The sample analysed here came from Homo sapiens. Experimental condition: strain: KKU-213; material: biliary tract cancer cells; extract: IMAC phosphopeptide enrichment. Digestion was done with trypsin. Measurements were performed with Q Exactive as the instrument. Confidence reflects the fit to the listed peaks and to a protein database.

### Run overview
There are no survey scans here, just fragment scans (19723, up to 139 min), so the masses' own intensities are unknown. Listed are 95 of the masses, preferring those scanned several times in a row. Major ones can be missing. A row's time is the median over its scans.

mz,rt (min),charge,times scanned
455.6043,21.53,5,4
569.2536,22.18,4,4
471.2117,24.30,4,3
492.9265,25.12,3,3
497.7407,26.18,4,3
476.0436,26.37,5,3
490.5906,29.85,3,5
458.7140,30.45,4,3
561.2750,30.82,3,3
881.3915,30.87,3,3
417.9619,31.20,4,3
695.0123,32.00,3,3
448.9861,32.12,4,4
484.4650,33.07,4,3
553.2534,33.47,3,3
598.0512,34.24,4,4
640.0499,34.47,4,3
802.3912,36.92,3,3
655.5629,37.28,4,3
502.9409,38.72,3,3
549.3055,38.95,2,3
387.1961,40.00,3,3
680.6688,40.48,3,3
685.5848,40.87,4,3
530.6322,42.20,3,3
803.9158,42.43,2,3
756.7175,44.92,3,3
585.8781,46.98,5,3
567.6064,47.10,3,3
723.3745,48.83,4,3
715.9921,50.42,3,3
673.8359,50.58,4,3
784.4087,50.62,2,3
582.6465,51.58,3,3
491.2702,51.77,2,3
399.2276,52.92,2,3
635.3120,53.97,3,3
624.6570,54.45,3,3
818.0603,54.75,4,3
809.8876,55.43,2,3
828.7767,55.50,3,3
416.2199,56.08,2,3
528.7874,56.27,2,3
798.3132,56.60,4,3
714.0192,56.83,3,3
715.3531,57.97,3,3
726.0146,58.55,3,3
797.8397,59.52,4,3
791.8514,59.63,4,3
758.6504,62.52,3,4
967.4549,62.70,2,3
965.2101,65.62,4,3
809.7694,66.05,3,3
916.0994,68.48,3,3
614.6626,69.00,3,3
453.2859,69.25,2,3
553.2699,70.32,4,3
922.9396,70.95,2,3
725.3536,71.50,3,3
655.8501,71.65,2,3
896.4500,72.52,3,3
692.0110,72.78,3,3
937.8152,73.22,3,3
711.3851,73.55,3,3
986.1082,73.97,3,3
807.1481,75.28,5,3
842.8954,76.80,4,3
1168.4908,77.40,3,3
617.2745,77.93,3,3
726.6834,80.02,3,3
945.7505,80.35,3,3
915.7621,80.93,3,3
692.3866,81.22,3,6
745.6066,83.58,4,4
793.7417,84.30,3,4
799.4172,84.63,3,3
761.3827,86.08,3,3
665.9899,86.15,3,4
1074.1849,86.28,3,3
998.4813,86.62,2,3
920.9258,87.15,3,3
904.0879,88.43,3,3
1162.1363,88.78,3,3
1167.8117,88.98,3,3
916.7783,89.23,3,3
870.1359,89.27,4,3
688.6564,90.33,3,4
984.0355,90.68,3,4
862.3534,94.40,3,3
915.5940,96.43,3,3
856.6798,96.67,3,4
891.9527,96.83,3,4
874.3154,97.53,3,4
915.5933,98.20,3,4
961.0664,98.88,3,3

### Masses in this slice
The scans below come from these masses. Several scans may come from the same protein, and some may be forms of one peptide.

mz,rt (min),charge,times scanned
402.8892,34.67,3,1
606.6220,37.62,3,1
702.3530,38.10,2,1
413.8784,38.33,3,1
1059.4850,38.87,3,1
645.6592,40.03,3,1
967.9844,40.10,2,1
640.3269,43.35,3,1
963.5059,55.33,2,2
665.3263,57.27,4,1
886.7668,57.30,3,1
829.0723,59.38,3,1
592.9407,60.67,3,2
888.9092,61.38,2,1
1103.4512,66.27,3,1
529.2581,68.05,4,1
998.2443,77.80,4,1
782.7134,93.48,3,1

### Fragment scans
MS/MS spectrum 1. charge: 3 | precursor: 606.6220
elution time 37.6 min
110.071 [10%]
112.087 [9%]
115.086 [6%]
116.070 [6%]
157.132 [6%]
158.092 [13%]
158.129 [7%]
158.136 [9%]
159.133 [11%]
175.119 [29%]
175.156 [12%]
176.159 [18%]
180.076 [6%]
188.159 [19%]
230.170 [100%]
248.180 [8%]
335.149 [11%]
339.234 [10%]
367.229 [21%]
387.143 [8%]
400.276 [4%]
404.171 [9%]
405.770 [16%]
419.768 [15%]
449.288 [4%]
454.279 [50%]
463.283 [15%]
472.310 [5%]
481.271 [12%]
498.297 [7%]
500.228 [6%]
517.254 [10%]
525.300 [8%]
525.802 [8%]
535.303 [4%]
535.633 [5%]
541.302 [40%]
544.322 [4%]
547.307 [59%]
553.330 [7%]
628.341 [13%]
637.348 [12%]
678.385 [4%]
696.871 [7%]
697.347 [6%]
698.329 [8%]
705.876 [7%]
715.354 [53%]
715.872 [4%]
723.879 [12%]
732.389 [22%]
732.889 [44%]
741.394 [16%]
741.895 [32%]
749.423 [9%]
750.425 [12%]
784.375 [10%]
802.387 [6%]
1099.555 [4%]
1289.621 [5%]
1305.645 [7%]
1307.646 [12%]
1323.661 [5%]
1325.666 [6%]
Best hit: [TMT6plex]-HNK[TMT6plex]S[Phospho]PTLS[Phospho]C[Carbamidomethyl]R
Match confidence: 95%
From: Rho GTPase-activating protein 21 (ARHGAP21, Q5T5U3)
Peak assignments: 230.170 intact tag, 715.354 y6-98, 454.279 b4-98(2+), 175.119 y1, 367.229 b1, 419.768 b3(2+), 158.092 y1-17, 481.271 b2, 335.149 y2, 110.071 immonium H, 339.234 a1, 517.254 y4-98, 112.087 immonium R-17, 404.171 y3-98, 553.330 b6-98(2+)

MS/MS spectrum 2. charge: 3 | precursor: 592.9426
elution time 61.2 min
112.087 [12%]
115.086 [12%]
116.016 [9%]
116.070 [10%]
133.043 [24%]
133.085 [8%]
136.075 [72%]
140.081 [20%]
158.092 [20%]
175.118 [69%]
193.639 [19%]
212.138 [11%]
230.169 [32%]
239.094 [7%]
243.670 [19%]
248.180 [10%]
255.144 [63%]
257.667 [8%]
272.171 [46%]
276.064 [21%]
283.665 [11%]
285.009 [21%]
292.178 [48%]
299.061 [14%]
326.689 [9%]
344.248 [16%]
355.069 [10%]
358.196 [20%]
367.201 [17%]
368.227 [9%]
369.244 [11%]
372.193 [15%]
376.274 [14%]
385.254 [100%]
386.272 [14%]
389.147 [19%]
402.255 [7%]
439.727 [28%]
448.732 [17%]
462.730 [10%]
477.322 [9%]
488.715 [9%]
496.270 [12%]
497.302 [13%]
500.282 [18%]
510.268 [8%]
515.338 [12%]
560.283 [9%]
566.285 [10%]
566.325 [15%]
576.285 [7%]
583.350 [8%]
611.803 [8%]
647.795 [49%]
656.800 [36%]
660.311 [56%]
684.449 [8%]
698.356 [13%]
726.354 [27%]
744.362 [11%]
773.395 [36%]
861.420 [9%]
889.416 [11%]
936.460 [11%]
Best hit: [TMT6plex]-RQS[Phospho]C[Carbamidomethyl]YLC[Carbamidomethyl]DLPR
Match confidence: 99%
From: Probable E3 ubiquitin-protein ligase IRF2BPL (IRF2BPL, Q9H1B7) (or a close relative)
Peak assignments: 385.254 y3, 136.075 immonium Y, 175.118 y1, 255.144 y2-17, 660.311 y5, 647.795 b8-98(2+), 292.178 b3-98(2+), 272.171 y2, 773.395 y6, 230.169 intact tag, 133.043 immonium C(cam), 276.064 int(C[Carbamidomethyl]D), 158.092 y1-17, 389.147 int(LC[Carbamidomethyl]D), 193.639 b1(2+), 500.282 y4, 372.193 b4-98(2+), 386.272 b1, 497.302 b2-17, 112.087 immonium R-17, 936.460 y7, 560.283 precursor-98(3+), 368.227 y3-17, 583.350 b3-98, 510.268 b6-98(2+), 257.667 b2(2+)

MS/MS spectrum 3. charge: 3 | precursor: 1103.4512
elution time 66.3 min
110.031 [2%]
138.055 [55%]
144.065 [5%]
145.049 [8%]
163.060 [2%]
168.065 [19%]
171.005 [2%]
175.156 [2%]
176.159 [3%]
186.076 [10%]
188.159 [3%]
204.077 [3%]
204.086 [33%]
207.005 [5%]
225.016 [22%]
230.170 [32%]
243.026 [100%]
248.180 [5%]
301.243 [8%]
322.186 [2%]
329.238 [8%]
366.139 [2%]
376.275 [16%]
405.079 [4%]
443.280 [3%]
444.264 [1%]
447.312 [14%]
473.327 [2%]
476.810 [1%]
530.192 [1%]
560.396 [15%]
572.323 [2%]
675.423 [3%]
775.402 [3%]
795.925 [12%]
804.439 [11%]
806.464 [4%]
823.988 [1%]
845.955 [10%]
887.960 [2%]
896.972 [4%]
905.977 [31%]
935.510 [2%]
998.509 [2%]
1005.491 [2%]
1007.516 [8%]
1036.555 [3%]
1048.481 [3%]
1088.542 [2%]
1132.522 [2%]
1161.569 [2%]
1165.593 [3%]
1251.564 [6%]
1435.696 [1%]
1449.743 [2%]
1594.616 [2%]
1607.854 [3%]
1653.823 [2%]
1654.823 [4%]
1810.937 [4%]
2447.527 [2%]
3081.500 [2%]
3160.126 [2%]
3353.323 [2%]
Best hit: no reliable match

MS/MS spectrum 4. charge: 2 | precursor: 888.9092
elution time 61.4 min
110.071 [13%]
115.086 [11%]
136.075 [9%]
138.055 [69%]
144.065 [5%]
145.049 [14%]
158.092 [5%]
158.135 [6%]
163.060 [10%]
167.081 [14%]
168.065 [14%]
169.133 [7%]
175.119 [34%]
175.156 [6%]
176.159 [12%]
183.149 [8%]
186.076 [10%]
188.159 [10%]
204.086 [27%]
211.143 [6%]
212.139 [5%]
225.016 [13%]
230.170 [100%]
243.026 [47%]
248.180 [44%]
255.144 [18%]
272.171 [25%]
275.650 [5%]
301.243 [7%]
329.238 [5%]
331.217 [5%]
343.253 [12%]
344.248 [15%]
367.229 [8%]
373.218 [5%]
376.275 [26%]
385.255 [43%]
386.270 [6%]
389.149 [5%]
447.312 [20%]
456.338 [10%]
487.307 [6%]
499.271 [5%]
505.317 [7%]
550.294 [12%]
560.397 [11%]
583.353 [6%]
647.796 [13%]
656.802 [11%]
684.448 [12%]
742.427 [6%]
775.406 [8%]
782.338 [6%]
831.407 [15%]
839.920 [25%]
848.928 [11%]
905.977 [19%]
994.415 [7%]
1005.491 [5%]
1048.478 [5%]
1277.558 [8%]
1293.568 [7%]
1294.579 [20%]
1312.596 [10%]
The same neutral mass as scan 2, at another charge and at about the same time. The peaks in common include that scan's b1, y1, y2 and y3.
Best hit: [TMT6plex]-RQS[Phospho]C[Carbamidomethyl]YLC[Carbamidomethyl]DLPR
Match confidence: 99%
From: Probable E3 ubiquitin-protein ligase IRF2BPL (IRF2BPL, Q9H1B7) (or a close relative)
Peak assignments: 230.170 intact tag, 385.255 y3, 175.119 y1, 839.920 precursor-98(2+), 272.171 y2, 1294.579 b8-98, 255.144 y2-17, 647.796 b8-98(2+), 136.075 immonium Y, 1293.568 y10-98, 386.270 b1, 583.353 b3-98, 158.092 y1-17, 389.149 int(LC[Carbamidomethyl]D)

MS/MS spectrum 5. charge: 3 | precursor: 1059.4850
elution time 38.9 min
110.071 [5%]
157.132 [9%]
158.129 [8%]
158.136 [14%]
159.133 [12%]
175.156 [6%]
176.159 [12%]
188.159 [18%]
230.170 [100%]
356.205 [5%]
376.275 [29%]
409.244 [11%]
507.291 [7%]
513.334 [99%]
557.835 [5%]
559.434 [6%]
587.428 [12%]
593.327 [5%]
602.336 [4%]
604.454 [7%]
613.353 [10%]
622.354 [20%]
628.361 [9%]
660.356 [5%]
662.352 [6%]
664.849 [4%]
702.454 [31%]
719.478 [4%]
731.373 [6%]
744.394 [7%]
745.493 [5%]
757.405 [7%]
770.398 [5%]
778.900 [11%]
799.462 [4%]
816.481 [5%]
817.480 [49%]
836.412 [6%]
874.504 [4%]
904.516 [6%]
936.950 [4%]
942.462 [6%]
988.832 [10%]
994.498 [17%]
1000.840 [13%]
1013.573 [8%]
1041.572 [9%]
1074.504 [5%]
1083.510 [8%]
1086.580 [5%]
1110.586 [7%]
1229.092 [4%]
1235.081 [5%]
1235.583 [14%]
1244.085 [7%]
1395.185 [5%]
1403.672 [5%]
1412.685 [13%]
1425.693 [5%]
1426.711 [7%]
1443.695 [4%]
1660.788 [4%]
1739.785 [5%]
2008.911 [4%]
Best hit: no peptide assigned

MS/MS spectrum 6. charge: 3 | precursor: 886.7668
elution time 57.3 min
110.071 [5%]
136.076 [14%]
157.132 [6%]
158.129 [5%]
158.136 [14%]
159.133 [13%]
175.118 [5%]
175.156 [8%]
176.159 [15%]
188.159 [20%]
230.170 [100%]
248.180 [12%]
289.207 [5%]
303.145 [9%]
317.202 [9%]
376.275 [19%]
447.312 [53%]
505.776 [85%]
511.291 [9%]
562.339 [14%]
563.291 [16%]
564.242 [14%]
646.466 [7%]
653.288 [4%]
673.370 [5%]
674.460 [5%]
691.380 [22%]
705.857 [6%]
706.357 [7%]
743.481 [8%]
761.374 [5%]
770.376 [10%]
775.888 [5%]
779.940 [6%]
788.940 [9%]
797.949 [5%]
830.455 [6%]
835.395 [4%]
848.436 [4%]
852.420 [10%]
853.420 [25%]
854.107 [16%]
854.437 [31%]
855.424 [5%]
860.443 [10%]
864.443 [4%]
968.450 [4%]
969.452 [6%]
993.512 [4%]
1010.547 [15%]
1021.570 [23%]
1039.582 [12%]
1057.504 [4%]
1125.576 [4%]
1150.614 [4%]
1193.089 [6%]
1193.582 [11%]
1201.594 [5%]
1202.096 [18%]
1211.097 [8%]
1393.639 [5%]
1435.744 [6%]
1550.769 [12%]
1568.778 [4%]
Best hit: [TMT6plex]-SK[TMT6plex]S[Phospho]YDEGLDDYREDAK[TMT6plex]
Match confidence: 99%
From: Rho GTPase-activating protein 21 (ARHGAP21, Q5T5U3)
Peak assignments: 230.170 intact tag, 505.776 y6(2+), 447.312 y2, 854.437 precursor-98(3+) 13C, 1021.570 b5-98, 691.380 y4, 376.275 y1, 854.107 precursor-98(3+), 563.291 y7(2+), 1010.547 y6, 136.076 immonium Y, 564.242 int(DYRE), 562.339 y3, 1550.769 b10-98, 770.376 y11(2+), 511.291 b5-98(2+), 317.202 b1, 743.481 b3-98, 706.357 y10(2+) 13C, 646.466 a2, 705.857 y10(2+), 830.455 y5-17, 1435.744 b9-98, 775.888 b10-98(2+), 289.207 a1, 761.374 y11-18(2+), 674.460 b2, 673.370 y4-18, 993.512 y6-17, 1057.504 b14-98(2+), 1150.614 b6-98, 1125.576 y7

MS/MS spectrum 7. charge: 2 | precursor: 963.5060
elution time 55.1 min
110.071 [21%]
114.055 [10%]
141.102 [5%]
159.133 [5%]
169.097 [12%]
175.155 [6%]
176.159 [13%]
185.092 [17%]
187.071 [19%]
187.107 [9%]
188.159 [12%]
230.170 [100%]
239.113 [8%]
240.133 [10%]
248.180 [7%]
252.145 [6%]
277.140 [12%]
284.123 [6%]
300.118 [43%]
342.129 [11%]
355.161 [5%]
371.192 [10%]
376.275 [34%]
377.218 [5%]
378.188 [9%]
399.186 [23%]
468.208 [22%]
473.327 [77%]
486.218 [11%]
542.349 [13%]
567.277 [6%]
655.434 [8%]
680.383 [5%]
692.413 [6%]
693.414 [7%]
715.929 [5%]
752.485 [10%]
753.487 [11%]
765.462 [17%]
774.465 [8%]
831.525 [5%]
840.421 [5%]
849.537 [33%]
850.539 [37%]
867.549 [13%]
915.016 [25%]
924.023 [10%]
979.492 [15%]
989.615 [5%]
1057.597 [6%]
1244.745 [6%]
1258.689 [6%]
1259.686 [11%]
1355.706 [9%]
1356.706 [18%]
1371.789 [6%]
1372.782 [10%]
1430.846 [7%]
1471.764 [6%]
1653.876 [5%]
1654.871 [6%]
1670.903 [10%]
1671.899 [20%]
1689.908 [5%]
Best hit: [Acetyl]-AADVSVTHRPPLS[Phospho]PK[TMT6plex]
Match confidence: 99%
From: Isoform 2 of Ribonucleoprotein PTB-binding 1 (RAVER1, Q8IY67-2) (or a close relative)
Peak assignments: 230.170 intact tag, 473.327 y2, 300.118 b3, 850.539 y6-98 13C, 376.275 y1, 849.537 y6-98, 399.186 b4, 468.208 b5-18, 110.071 immonium H, 185.092 b2, 979.492 b9, 542.349 y3-98, 486.218 b5, 371.192 a4, 752.485 y5-98, 114.055 b1, 1355.706 b13-98, 655.434 y4-98, 567.277 b6-18

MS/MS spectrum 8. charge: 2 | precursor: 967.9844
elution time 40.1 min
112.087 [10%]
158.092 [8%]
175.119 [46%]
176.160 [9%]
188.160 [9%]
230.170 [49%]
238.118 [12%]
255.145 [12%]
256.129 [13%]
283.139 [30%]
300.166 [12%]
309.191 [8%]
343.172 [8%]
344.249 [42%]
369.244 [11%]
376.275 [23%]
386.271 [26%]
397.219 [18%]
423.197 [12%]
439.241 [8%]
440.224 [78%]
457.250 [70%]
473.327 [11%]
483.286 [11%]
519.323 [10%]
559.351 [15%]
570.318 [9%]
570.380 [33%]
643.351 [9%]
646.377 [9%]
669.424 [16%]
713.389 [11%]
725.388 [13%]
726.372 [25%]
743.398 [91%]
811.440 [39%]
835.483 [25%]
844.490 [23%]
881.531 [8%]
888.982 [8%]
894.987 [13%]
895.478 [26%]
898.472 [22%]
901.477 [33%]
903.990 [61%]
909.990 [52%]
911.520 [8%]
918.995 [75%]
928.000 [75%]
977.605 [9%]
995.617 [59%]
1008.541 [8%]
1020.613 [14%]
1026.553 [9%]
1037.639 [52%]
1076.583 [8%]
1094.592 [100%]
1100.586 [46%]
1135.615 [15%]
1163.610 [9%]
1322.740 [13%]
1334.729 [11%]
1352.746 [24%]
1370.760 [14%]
Best hit: [TMT6plex]-RNSSS[Phospho]PVSPASVPGQR
Match confidence: 98%
From: Probable E3 ubiquitin-protein ligase IRF2BPL (IRF2BPL, Q9H1B7)
Peak assignments: 1094.592 y11, 743.398 b5-98, 440.224 y4-17, 918.995 precursor-98(2+), 457.250 y4, 230.170 intact tag, 175.119 y1, 811.440 y8, 283.139 int(PGQ), 386.271 b1, 898.472 y9, 397.219 y8-18(2+), 559.351 a3, 256.129 int(SPA), 238.118 int(SPA-18), 483.286 b2-17, 112.087 immonium R-17, 570.318 b3-17, 1163.610 y12-98, 1026.553 b8-98, 643.351 y6, 158.092 y1-17, 1076.583 y11-18, 439.241 y4-18, 343.172 y3-17

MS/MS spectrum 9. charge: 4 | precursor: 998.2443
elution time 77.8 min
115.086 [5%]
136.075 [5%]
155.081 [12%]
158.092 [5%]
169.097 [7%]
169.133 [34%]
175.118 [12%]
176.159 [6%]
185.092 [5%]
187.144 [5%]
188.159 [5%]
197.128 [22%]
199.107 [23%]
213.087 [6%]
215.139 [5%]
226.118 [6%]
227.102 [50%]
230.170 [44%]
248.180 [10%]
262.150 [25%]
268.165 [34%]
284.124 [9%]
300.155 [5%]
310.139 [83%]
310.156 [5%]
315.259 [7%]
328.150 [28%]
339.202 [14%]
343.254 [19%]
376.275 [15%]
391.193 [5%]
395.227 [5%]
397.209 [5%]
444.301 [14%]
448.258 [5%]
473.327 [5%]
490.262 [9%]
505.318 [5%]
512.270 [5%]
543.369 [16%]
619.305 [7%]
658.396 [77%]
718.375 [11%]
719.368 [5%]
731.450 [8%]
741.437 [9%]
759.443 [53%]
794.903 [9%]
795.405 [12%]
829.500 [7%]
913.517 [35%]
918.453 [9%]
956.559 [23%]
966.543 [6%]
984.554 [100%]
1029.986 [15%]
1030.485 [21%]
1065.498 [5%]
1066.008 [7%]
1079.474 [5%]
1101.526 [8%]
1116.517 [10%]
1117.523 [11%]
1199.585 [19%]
Best hit: [TMT6plex]-LTVDTPGAPETLAPVAAPEEDK[TMT6plex]DS[Phospho]EAEVEVESR
Match confidence: 99%
From: Ski oncogene (SKI, P12755)
Peak assignments: 984.554 b8, 310.139 int(PET-18), 658.396 b4, 759.443 b5, 227.102 int(PE), 230.170 intact tag, 913.517 b7, 268.165 int(APV), 169.133 int(PV-28), 328.150 int(PET), 262.150 y2, 199.107 int(TP), 956.559 a8, 197.128 int(PV), 1030.485 y16-98(2+) 13C, 343.254 b1, 543.369 b3, 1029.986 y16-98(2+), 444.301 b2, 339.202 int(APVA), 155.081 int(PG), 795.405 y12-98(2+) 13C, 175.118 y1, 718.375 y6, 1117.523 y10-98 13C, 1116.517 y10-98, 490.262 y4, 741.437 b5-18, 918.453 y8, 794.903 y12-98(2+), 731.450 a5, 315.259 a1, 169.097 int(AP), 1066.008 y17-98(2+) 13C, 619.305 y5, 966.543 b8-18, 226.118 int(PGA), 300.155 int(AEV), 215.139 int(TL), 391.193 y3, 187.144 int(TL-28), 310.156 y5(2+), 512.270 int(PETLA), 1065.498 y17-98(2+), 158.092 y1-17

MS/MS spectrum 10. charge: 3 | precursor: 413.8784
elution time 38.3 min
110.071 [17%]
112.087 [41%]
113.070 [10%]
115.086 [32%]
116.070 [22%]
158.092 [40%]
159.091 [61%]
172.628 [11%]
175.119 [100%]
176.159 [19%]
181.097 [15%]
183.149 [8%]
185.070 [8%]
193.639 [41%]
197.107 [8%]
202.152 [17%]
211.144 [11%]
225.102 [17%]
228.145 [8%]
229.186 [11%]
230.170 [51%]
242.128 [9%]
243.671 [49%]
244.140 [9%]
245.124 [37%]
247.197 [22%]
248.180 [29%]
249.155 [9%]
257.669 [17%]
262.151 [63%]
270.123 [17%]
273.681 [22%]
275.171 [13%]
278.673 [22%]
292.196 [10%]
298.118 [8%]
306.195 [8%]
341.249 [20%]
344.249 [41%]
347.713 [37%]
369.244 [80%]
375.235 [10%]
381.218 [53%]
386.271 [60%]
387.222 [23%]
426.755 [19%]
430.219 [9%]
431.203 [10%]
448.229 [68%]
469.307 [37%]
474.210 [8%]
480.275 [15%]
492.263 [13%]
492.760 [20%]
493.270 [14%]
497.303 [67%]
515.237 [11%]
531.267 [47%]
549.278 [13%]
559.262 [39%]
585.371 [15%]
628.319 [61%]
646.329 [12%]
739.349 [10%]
Best hit: [TMT6plex]-RQPT[Phospho]WSR
Match confidence: 99%
From: Tyrosine-protein phosphatase non-receptor type 14 (PTPN14, Q15678)
Peak assignments: 175.119 y1, 448.229 y3, 497.303 b2-17, 262.151 y2, 628.319 y5-98, 159.091 immonium W, 386.271 b1, 381.218 precursor-98(3+), 230.170 intact tag, 531.267 y4-98, 112.087 immonium R-17, 193.639 b1(2+), 158.092 y1-17, 347.713 b4-98(2+), 245.124 y2-17, 257.669 b2(2+), 431.203 y3-17, 244.140 y2-18, 430.219 y3-18, 249.155 b2-17(2+), 306.195 b3(2+)

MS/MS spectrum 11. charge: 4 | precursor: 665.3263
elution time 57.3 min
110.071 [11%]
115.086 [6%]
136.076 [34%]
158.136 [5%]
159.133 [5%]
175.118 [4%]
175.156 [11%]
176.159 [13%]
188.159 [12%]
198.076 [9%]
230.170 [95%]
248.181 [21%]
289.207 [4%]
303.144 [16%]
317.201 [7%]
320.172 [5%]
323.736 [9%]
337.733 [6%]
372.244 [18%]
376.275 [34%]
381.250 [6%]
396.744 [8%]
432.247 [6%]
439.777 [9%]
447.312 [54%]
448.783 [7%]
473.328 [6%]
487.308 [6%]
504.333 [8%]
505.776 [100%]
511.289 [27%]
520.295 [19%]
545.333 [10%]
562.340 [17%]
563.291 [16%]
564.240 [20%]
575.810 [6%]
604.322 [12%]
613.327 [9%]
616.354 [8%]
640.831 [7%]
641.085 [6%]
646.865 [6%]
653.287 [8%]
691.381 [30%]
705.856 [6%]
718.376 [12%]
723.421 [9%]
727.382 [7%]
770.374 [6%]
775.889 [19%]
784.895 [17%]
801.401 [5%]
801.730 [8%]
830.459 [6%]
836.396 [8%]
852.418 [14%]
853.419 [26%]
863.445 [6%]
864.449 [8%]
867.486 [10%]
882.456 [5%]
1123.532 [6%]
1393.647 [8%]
The same neutral mass as scan 6, at another charge and at about the same time. Shared peaks include that scan's y1, y2, y3, y4, y6(2+), y7(2+), y10(2+) and y11(2+).
Best hit: [TMT6plex]-SK[TMT6plex]S[Phospho]YDEGLDDYREDAK[TMT6plex]
Match confidence: 98%
From: Rho GTPase-activating protein 21 (ARHGAP21, Q5T5U3)
Peak assignments: 505.776 y6(2+), 230.170 intact tag, 447.312 y2, 376.275 y1, 136.076 immonium Y, 691.381 y4, 511.289 b5-98(2+), 564.240 int(DYRE), 775.889 b10-98(2+), 372.244 b3-98(2+), 562.340 y3, 563.291 y7(2+), 604.322 b7-98(2+), 718.376 b9-98(2+), 317.201 b1, 640.831 precursor-98(4+), 770.374 y11(2+), 830.459 y5-17, 337.733 b2(2+), 705.856 y10(2+), 575.810 b6-98(2+), 641.085 precursor-98(4+) 13C, 320.172 int(YR), 289.207 a1

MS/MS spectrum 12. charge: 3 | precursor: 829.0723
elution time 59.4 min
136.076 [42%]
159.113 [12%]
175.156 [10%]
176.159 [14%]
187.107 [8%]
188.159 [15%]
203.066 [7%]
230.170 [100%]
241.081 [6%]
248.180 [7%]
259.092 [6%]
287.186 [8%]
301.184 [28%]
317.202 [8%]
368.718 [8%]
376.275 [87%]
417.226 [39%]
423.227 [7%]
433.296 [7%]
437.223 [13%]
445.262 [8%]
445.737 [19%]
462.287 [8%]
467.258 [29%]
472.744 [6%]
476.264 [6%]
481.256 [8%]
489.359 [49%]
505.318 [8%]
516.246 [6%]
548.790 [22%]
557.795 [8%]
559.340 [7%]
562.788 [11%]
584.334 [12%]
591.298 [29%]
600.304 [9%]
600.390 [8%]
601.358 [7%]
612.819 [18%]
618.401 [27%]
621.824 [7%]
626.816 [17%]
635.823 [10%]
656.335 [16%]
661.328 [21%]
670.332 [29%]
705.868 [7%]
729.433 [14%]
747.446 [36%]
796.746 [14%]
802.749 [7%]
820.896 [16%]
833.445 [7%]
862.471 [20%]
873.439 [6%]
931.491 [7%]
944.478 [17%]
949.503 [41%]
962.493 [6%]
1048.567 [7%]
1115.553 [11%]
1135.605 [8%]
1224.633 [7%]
Best hit: [TMT6plex]-SQRYS[Phospho]GAYGASVSDEELK[TMT6plex]
Match confidence: 99%
From: MICOS complex subunit MIC19 (CHCHD3, Q9NX63)
Peak assignments: 230.170 intact tag, 376.275 y1, 489.359 y2, 136.076 immonium Y, 949.503 y6, 417.226 b5-98(2+), 747.446 y4, 591.298 b9-98(2+), 670.332 b11-98(2+), 301.184 b3(2+), 618.401 y3, 862.471 y5, 445.737 b6-98(2+), 626.816 b10-98(2+), 820.896 b14-98(2+), 729.433 y4-18, 159.113 int(SV-28), 584.334 b3-17, 562.788 b8-98(2+), 1135.605 y8, 445.262 b2, 600.390 y3-18, 187.107 int(SV), 481.256 b7-98(2+), 317.202 b1, 833.445 b5-98, 423.227 y5-17(2+), 1048.567 y7, 931.491 y6-18, 601.358 b3, 203.066 int(SD), 259.092 int(EE), 241.081 int(EE-18)

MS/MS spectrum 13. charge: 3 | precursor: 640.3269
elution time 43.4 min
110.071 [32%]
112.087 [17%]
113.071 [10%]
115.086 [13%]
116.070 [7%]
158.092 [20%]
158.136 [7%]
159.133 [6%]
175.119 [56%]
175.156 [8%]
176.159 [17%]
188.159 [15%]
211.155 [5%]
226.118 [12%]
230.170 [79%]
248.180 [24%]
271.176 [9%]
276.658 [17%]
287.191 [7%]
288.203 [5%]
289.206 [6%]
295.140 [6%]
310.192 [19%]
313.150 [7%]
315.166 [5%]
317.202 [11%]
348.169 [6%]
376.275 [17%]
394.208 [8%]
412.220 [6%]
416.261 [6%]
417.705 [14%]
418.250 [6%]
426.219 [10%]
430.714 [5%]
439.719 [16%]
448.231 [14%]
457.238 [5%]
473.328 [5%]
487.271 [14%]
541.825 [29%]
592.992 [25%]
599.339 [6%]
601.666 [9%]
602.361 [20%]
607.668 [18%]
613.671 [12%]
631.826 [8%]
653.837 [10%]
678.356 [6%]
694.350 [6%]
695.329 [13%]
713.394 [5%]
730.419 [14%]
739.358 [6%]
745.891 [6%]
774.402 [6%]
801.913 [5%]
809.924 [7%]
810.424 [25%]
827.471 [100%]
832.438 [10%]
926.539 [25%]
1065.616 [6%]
Best hit: [TMT6plex]-STS[Phospho]HDRVPQSVQIR
Match confidence: 95%
From: Rho GTPase-activating protein 21 (ARHGAP21, Q5T5U3)
Peak assignments: 827.471 y7, 230.170 intact tag, 175.119 y1, 110.071 immonium H, 541.825 y9(2+), 926.539 y8, 602.361 y5, 158.092 y1-17, 607.668 precursor-98(3+), 112.087 immonium R-17, 487.271 b3-98, 448.231 b6-98(2+), 730.419 y6, 226.118 int(PQ), 317.202 b1, 653.837 b10-98(2+), 271.176 y2-17, 313.150 int(PQS), 412.220 int(VPQS), 1065.616 y9-17, 599.339 y10(2+), 418.250 b2, 295.140 int(PQS-18), 739.358 b5-98, 289.206 a1, 416.261 y3, 288.203 y2, 713.394 y6-17, 315.166 int(QSV)

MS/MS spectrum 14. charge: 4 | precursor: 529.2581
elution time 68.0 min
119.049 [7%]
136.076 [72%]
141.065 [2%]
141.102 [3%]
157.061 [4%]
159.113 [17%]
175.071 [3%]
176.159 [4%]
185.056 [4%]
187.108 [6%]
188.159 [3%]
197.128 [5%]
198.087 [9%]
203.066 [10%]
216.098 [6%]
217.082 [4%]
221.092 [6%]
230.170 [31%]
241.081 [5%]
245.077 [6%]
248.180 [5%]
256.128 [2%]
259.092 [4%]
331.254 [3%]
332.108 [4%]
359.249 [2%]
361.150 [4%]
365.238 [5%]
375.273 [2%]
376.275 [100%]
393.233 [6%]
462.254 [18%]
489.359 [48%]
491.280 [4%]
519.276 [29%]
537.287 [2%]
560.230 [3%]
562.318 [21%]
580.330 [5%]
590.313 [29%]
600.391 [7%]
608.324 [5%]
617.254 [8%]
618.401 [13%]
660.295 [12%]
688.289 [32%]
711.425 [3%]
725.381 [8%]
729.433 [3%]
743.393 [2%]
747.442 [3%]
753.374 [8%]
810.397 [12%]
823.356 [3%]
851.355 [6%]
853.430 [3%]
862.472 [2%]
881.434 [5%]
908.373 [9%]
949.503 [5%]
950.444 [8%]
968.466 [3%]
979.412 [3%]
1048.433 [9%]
Relative to scan 12, this peptide measures about 371.19 Da lighter. Shared peaks include that scan's y1, y2, y3, y4, y5 and y6.
Best hit: [TMT6plex]-YS[Phospho]GAYGASVSDEELK[TMT6plex]
Match confidence: 99%
From: MICOS complex subunit MIC19 (CHCHD3, Q9NX63)
Peak assignments: 376.275 y1, 136.076 immonium Y, 489.359 y2, 688.289 b4, 230.170 intact tag, 519.276 b3-98, 590.313 b4-98, 462.254 b2-98, 159.113 int(SV-28), 618.401 y3, 810.397 b6-98, 660.295 a4, 203.066 int(SD), 198.087 int(GAS-18), 1048.433 b8-18, 908.373 b6, 753.374 b5-98, 617.254 b3, 600.391 y3-18, 393.233 b1, 187.108 int(SV), 851.355 b5, 216.098 int(GAS), 245.077 int(DE), 221.092 int(YG), 881.434 b7-98, 365.238 a1, 241.081 int(EE-18), 949.503 y6, 185.056 int(SD-18), 259.092 int(EE), 217.082 int(DE-28), 332.108 int(SDE), 175.071 int(SD-28), 979.412 b7, 747.442 y4, 968.466 b8-98, 823.356 a5, 729.433 y4-18, 560.230 b2, 862.472 y5, 359.249 y1-17

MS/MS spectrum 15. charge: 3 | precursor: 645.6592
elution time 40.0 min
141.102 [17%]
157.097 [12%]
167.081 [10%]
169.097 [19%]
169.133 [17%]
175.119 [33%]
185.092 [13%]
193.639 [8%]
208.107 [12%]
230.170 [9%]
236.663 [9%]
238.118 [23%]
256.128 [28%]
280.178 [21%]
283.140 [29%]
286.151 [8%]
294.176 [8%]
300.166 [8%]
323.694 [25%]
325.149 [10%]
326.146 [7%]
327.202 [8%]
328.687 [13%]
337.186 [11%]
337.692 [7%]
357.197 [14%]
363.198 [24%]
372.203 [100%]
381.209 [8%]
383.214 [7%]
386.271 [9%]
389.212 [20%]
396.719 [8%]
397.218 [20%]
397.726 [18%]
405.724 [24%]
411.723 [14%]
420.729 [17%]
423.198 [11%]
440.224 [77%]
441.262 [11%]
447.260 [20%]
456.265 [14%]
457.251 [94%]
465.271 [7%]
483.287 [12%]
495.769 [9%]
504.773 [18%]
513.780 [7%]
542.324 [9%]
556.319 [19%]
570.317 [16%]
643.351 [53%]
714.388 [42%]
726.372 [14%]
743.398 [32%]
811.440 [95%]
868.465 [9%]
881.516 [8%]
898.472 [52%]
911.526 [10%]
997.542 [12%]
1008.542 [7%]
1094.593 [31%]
The same neutral mass as scan 8, at another charge and at about the same time. The peaks in common include scan 8's b1, y1, y4, y6, y8, y9 and y11.
Best hit: [TMT6plex]-RNSSS[Phospho]PVSPASVPGQR
Match confidence: 70%
Other candidates: [TMT6plex]-RNSS[Phospho]SPVSPASVPGQR (confidence 30%)
Too few site-determining ions to place the modification firmly.
From: Probable E3 ubiquitin-protein ligase IRF2BPL (IRF2BPL, Q9H1B7)
Peak assignments (best match): 372.203 b5-98(2+), 811.440 y8, 457.251 y4, 440.224 y4-17, 643.351 y6, 898.472 y9, 714.388 y7, 175.119 y1, 743.398 b5-98, 1094.593 y11, 283.140 int(PGQ), 256.128 int(SPA), 238.118 int(SPA-18), 397.218 y8-18(2+), 169.097 int(PA), 556.319 y5, 420.729 b6-98(2+), 141.102 int(PA-28), 570.317 b3-17, 328.687 b4-18(2+), 185.092 int(SP), 157.097 int(SP-28), 997.542 y10, 483.287 b2-17, 167.081 int(SP-18), 386.271 b1, 230.170 intact tag, 294.176 b3(2+), 193.639 b1(2+), 286.151 y2-17, 513.780 b8-98(2+), 337.692 b4(2+)

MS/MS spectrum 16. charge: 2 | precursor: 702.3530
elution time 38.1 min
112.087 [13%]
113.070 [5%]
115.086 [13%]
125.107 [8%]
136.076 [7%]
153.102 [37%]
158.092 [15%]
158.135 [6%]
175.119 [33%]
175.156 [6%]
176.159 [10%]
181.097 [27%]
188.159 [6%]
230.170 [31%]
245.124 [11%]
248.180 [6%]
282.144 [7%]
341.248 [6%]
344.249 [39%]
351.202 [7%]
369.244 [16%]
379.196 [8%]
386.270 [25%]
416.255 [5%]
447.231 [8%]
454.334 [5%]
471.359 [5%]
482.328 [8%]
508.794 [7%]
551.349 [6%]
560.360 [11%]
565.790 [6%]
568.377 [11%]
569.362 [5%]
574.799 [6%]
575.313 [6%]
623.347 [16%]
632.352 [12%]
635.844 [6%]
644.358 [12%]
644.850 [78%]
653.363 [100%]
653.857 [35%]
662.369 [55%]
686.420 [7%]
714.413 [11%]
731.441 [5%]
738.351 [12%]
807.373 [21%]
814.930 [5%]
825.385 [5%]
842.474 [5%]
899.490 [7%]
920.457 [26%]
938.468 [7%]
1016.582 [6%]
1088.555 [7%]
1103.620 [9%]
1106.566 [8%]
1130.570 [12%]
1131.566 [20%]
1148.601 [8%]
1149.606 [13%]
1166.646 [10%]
Best hit: [TMT6plex]-RLS[Phospho]YQGQSR
Match confidence: 99%
From: Specifically androgen-regulated gene protein (SARG, Q9BW04)
Peak assignments: 653.363 precursor-98(2+), 175.119 y1, 230.170 intact tag, 920.457 y8-98, 386.270 b1, 807.373 y7-98, 158.092 y1-17, 112.087 immonium R-17, 738.351 y6, 245.124 y2-17, 568.377 b3-98, 447.231 y4, 482.328 b2-17, 136.076 immonium Y, 731.441 b4-98, 471.359 a2

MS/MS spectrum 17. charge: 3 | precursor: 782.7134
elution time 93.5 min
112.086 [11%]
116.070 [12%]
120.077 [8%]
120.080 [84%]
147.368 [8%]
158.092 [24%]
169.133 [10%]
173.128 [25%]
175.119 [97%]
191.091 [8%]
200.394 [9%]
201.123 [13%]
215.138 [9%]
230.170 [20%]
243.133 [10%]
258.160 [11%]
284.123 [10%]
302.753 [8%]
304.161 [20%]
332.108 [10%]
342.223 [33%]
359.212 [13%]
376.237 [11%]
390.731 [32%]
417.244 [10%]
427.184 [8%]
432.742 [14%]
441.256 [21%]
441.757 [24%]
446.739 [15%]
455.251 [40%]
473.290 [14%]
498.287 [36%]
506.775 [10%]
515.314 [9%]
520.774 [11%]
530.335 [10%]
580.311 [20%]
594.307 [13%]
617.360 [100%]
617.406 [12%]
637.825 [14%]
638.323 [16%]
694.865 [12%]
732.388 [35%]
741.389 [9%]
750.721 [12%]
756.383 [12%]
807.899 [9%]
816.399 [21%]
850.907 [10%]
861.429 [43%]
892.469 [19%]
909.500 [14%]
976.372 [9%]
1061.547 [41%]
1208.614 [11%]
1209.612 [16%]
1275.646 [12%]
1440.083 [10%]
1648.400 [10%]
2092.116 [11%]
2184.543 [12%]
Best hit: [TMT6plex]-ERPVS[Phospho]EMFSLEDSIIER
Match confidence: 99%
From: Tyrosine-protein phosphatase non-receptor type 14 (PTPN14, Q15678)
Peak assignments: 617.360 y5, 175.119 y1, 120.080 immonium F, 861.429 y7, 1061.547 y9, 455.251 b6-98(2+), 498.287 b2-17, 732.388 y6, 390.731 b5-98(2+), 173.128 int(SL-28), 158.092 y1-17, 816.399 b12-98(2+), 304.161 y2, 230.170 intact tag, 638.323 b9-98(2+) 13C, 637.825 b9-98(2+), 909.500 b6-98, 201.123 int(SL), 594.307 b8-98(2+), 359.212 b1, 520.774 b7-98(2+), 258.160 b2(2+), 112.086 immonium R-17, 1208.614 y10, 243.133 int(LE), 417.244 y3, 332.108 int(EDS), 215.138 int(LE-28), 515.314 b2

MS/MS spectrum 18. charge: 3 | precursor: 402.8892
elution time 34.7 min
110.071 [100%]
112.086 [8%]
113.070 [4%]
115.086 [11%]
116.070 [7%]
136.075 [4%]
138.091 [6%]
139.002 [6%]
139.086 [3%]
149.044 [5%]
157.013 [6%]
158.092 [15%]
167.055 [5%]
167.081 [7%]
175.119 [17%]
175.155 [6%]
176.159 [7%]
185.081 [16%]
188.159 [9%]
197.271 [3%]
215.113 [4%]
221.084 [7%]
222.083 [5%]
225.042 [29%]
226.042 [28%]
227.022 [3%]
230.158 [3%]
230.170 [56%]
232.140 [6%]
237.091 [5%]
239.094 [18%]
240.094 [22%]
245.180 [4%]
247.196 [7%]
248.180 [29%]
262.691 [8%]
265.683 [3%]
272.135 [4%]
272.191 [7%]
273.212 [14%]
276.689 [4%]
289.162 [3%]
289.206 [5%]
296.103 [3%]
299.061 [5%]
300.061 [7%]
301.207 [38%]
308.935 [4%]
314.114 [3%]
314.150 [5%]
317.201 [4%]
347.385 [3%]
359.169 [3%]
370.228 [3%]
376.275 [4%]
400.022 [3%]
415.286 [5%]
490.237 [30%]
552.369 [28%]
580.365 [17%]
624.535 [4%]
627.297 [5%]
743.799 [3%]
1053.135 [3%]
Best hit: no peptide assigned

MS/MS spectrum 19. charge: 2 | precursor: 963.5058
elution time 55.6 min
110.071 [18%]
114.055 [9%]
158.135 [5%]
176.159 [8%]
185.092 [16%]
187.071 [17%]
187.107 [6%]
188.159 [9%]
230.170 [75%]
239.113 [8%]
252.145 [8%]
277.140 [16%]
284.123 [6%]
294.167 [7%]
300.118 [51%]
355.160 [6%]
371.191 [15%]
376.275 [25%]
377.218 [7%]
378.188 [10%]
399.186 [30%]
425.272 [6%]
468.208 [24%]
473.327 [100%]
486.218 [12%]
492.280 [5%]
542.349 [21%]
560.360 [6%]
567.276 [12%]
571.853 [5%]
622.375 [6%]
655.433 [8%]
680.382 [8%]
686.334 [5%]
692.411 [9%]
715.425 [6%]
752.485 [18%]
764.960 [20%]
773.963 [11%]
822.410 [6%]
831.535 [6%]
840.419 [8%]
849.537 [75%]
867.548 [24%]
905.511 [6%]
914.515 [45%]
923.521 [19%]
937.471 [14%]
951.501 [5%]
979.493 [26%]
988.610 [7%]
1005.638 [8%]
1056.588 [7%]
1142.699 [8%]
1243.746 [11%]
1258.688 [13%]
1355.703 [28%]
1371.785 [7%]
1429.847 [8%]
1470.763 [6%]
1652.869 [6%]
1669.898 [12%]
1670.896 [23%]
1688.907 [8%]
Same precursor as scan 7. The peaks in common include that scan's b1, b2, b3, b4, b5, b9, y1 and y2.
Best hit: [Acetyl]-AADVSVTHRPPLS[Phospho]PK[TMT6plex]
Match confidence: 99%
From: Isoform 2 of Ribonucleoprotein PTB-binding 1 (RAVER1, Q8IY67-2) (or a close relative)
Peak assignments: 473.327 y2, 230.170 intact tag, 849.537 y6-98, 300.118 b3, 914.515 precursor-98(2+), 399.186 b4, 1355.703 b13-98, 979.493 b9, 376.275 y1, 468.208 b5-18, 542.349 y3-98, 764.960 y12-98(2+), 752.485 y5-98, 110.071 immonium H, 187.071 int(AD), 185.092 b2, 371.191 a4, 567.276 b6-18, 486.218 b5, 1243.746 y9-98, 114.055 b1, 1005.638 y7-98, 1429.847 y11-98, 1142.699 y8-98, 239.113 int(TH), 655.433 y4-98, 294.167 int(HR), 622.375 y9-98(2+), 715.425 y11-98(2+), 187.107 int(VS), 686.334 b7, 571.853 y8-98(2+), 951.501 a9

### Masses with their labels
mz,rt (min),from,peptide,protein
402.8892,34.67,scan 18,unknown,-
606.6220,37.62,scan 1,[TMT6plex]-HNK[TMT6plex]S[Phospho]PTLS[Phospho]C[Carbamidomethyl]R,ARHGAP21
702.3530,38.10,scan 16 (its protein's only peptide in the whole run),[TMT6plex]-RLS[Phospho]YQGQSR,SARG (rests on one peptide)
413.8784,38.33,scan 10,[TMT6plex]-RQPT[Phospho]WSR,PTPN14
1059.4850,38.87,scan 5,unknown,-
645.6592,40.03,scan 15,[TMT6plex]-RNSSS[Phospho]PVSPASVPGQR (site uncertain),IRF2BPL
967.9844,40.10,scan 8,[TMT6plex]-RNSSS[Phospho]PVSPASVPGQR,IRF2BPL
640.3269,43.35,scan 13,[TMT6plex]-STS[Phospho]HDRVPQSVQIR,ARHGAP21
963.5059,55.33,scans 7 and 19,[Acetyl]-AADVSVTHRPPLS[Phospho]PK[TMT6plex],RAVER1 (or a close relative)
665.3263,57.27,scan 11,[TMT6plex]-SK[TMT6plex]S[Phospho]YDEGLDDYREDAK[TMT6plex],ARHGAP21
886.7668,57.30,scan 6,[TMT6plex]-SK[TMT6plex]S[Phospho]YDEGLDDYREDAK[TMT6plex],ARHGAP21
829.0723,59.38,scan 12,[TMT6plex]-SQRYS[Phospho]GAYGASVSDEELK[TMT6plex],CHCHD3
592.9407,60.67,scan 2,[TMT6plex]-RQS[Phospho]C[Carbamidomethyl]YLC[Carbamidomethyl]DLPR,IRF2BPL (or a close relative)
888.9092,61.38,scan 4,[TMT6plex]-RQS[Phospho]C[Carbamidomethyl]YLC[Carbamidomethyl]DLPR,IRF2BPL (or a close relative)
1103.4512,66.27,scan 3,unknown,-
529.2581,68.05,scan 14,[TMT6plex]-YS[Phospho]GAYGASVSDEELK[TMT6plex],CHCHD3
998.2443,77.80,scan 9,[TMT6plex]-LTVDTPGAPETLAPVAAPEEDK[TMT6plex]DS[Phospho]EAEVEVESR,SKI
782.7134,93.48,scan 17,[TMT6plex]-ERPVS[Phospho]EMFSLEDSIIER,PTPN14

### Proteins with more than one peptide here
- Scans 1, 6, 11 and 13: 3 peptides of Rho GTPase-activating protein 21 (ARHGAP21, Q5T5U3). These scans cover residues 441-454, 879-894 and 1511-1520 of its 1958 residues.
- Scans 2, 4, 8 and 15: 2 peptides of Probable E3 ubiquitin-protein ligase IRF2BPL (IRF2BPL, Q9H1B7). These scans cover residues 11-21 and 655-670 of its 796 residues. 1 of the peptides could also come from a close relative.
- Scans 10 and 17: 2 peptides of Tyrosine-protein phosphatase non-receptor type 14 (PTPN14, Q15678). These scans cover residues 320-326 and 827-843 of its 1187 residues.
- Scans 12 and 14: 2 peptides of MICOS complex subunit MIC19 (CHCHD3, Q9NX63). These scans cover residues 46-63 of its 227 residues.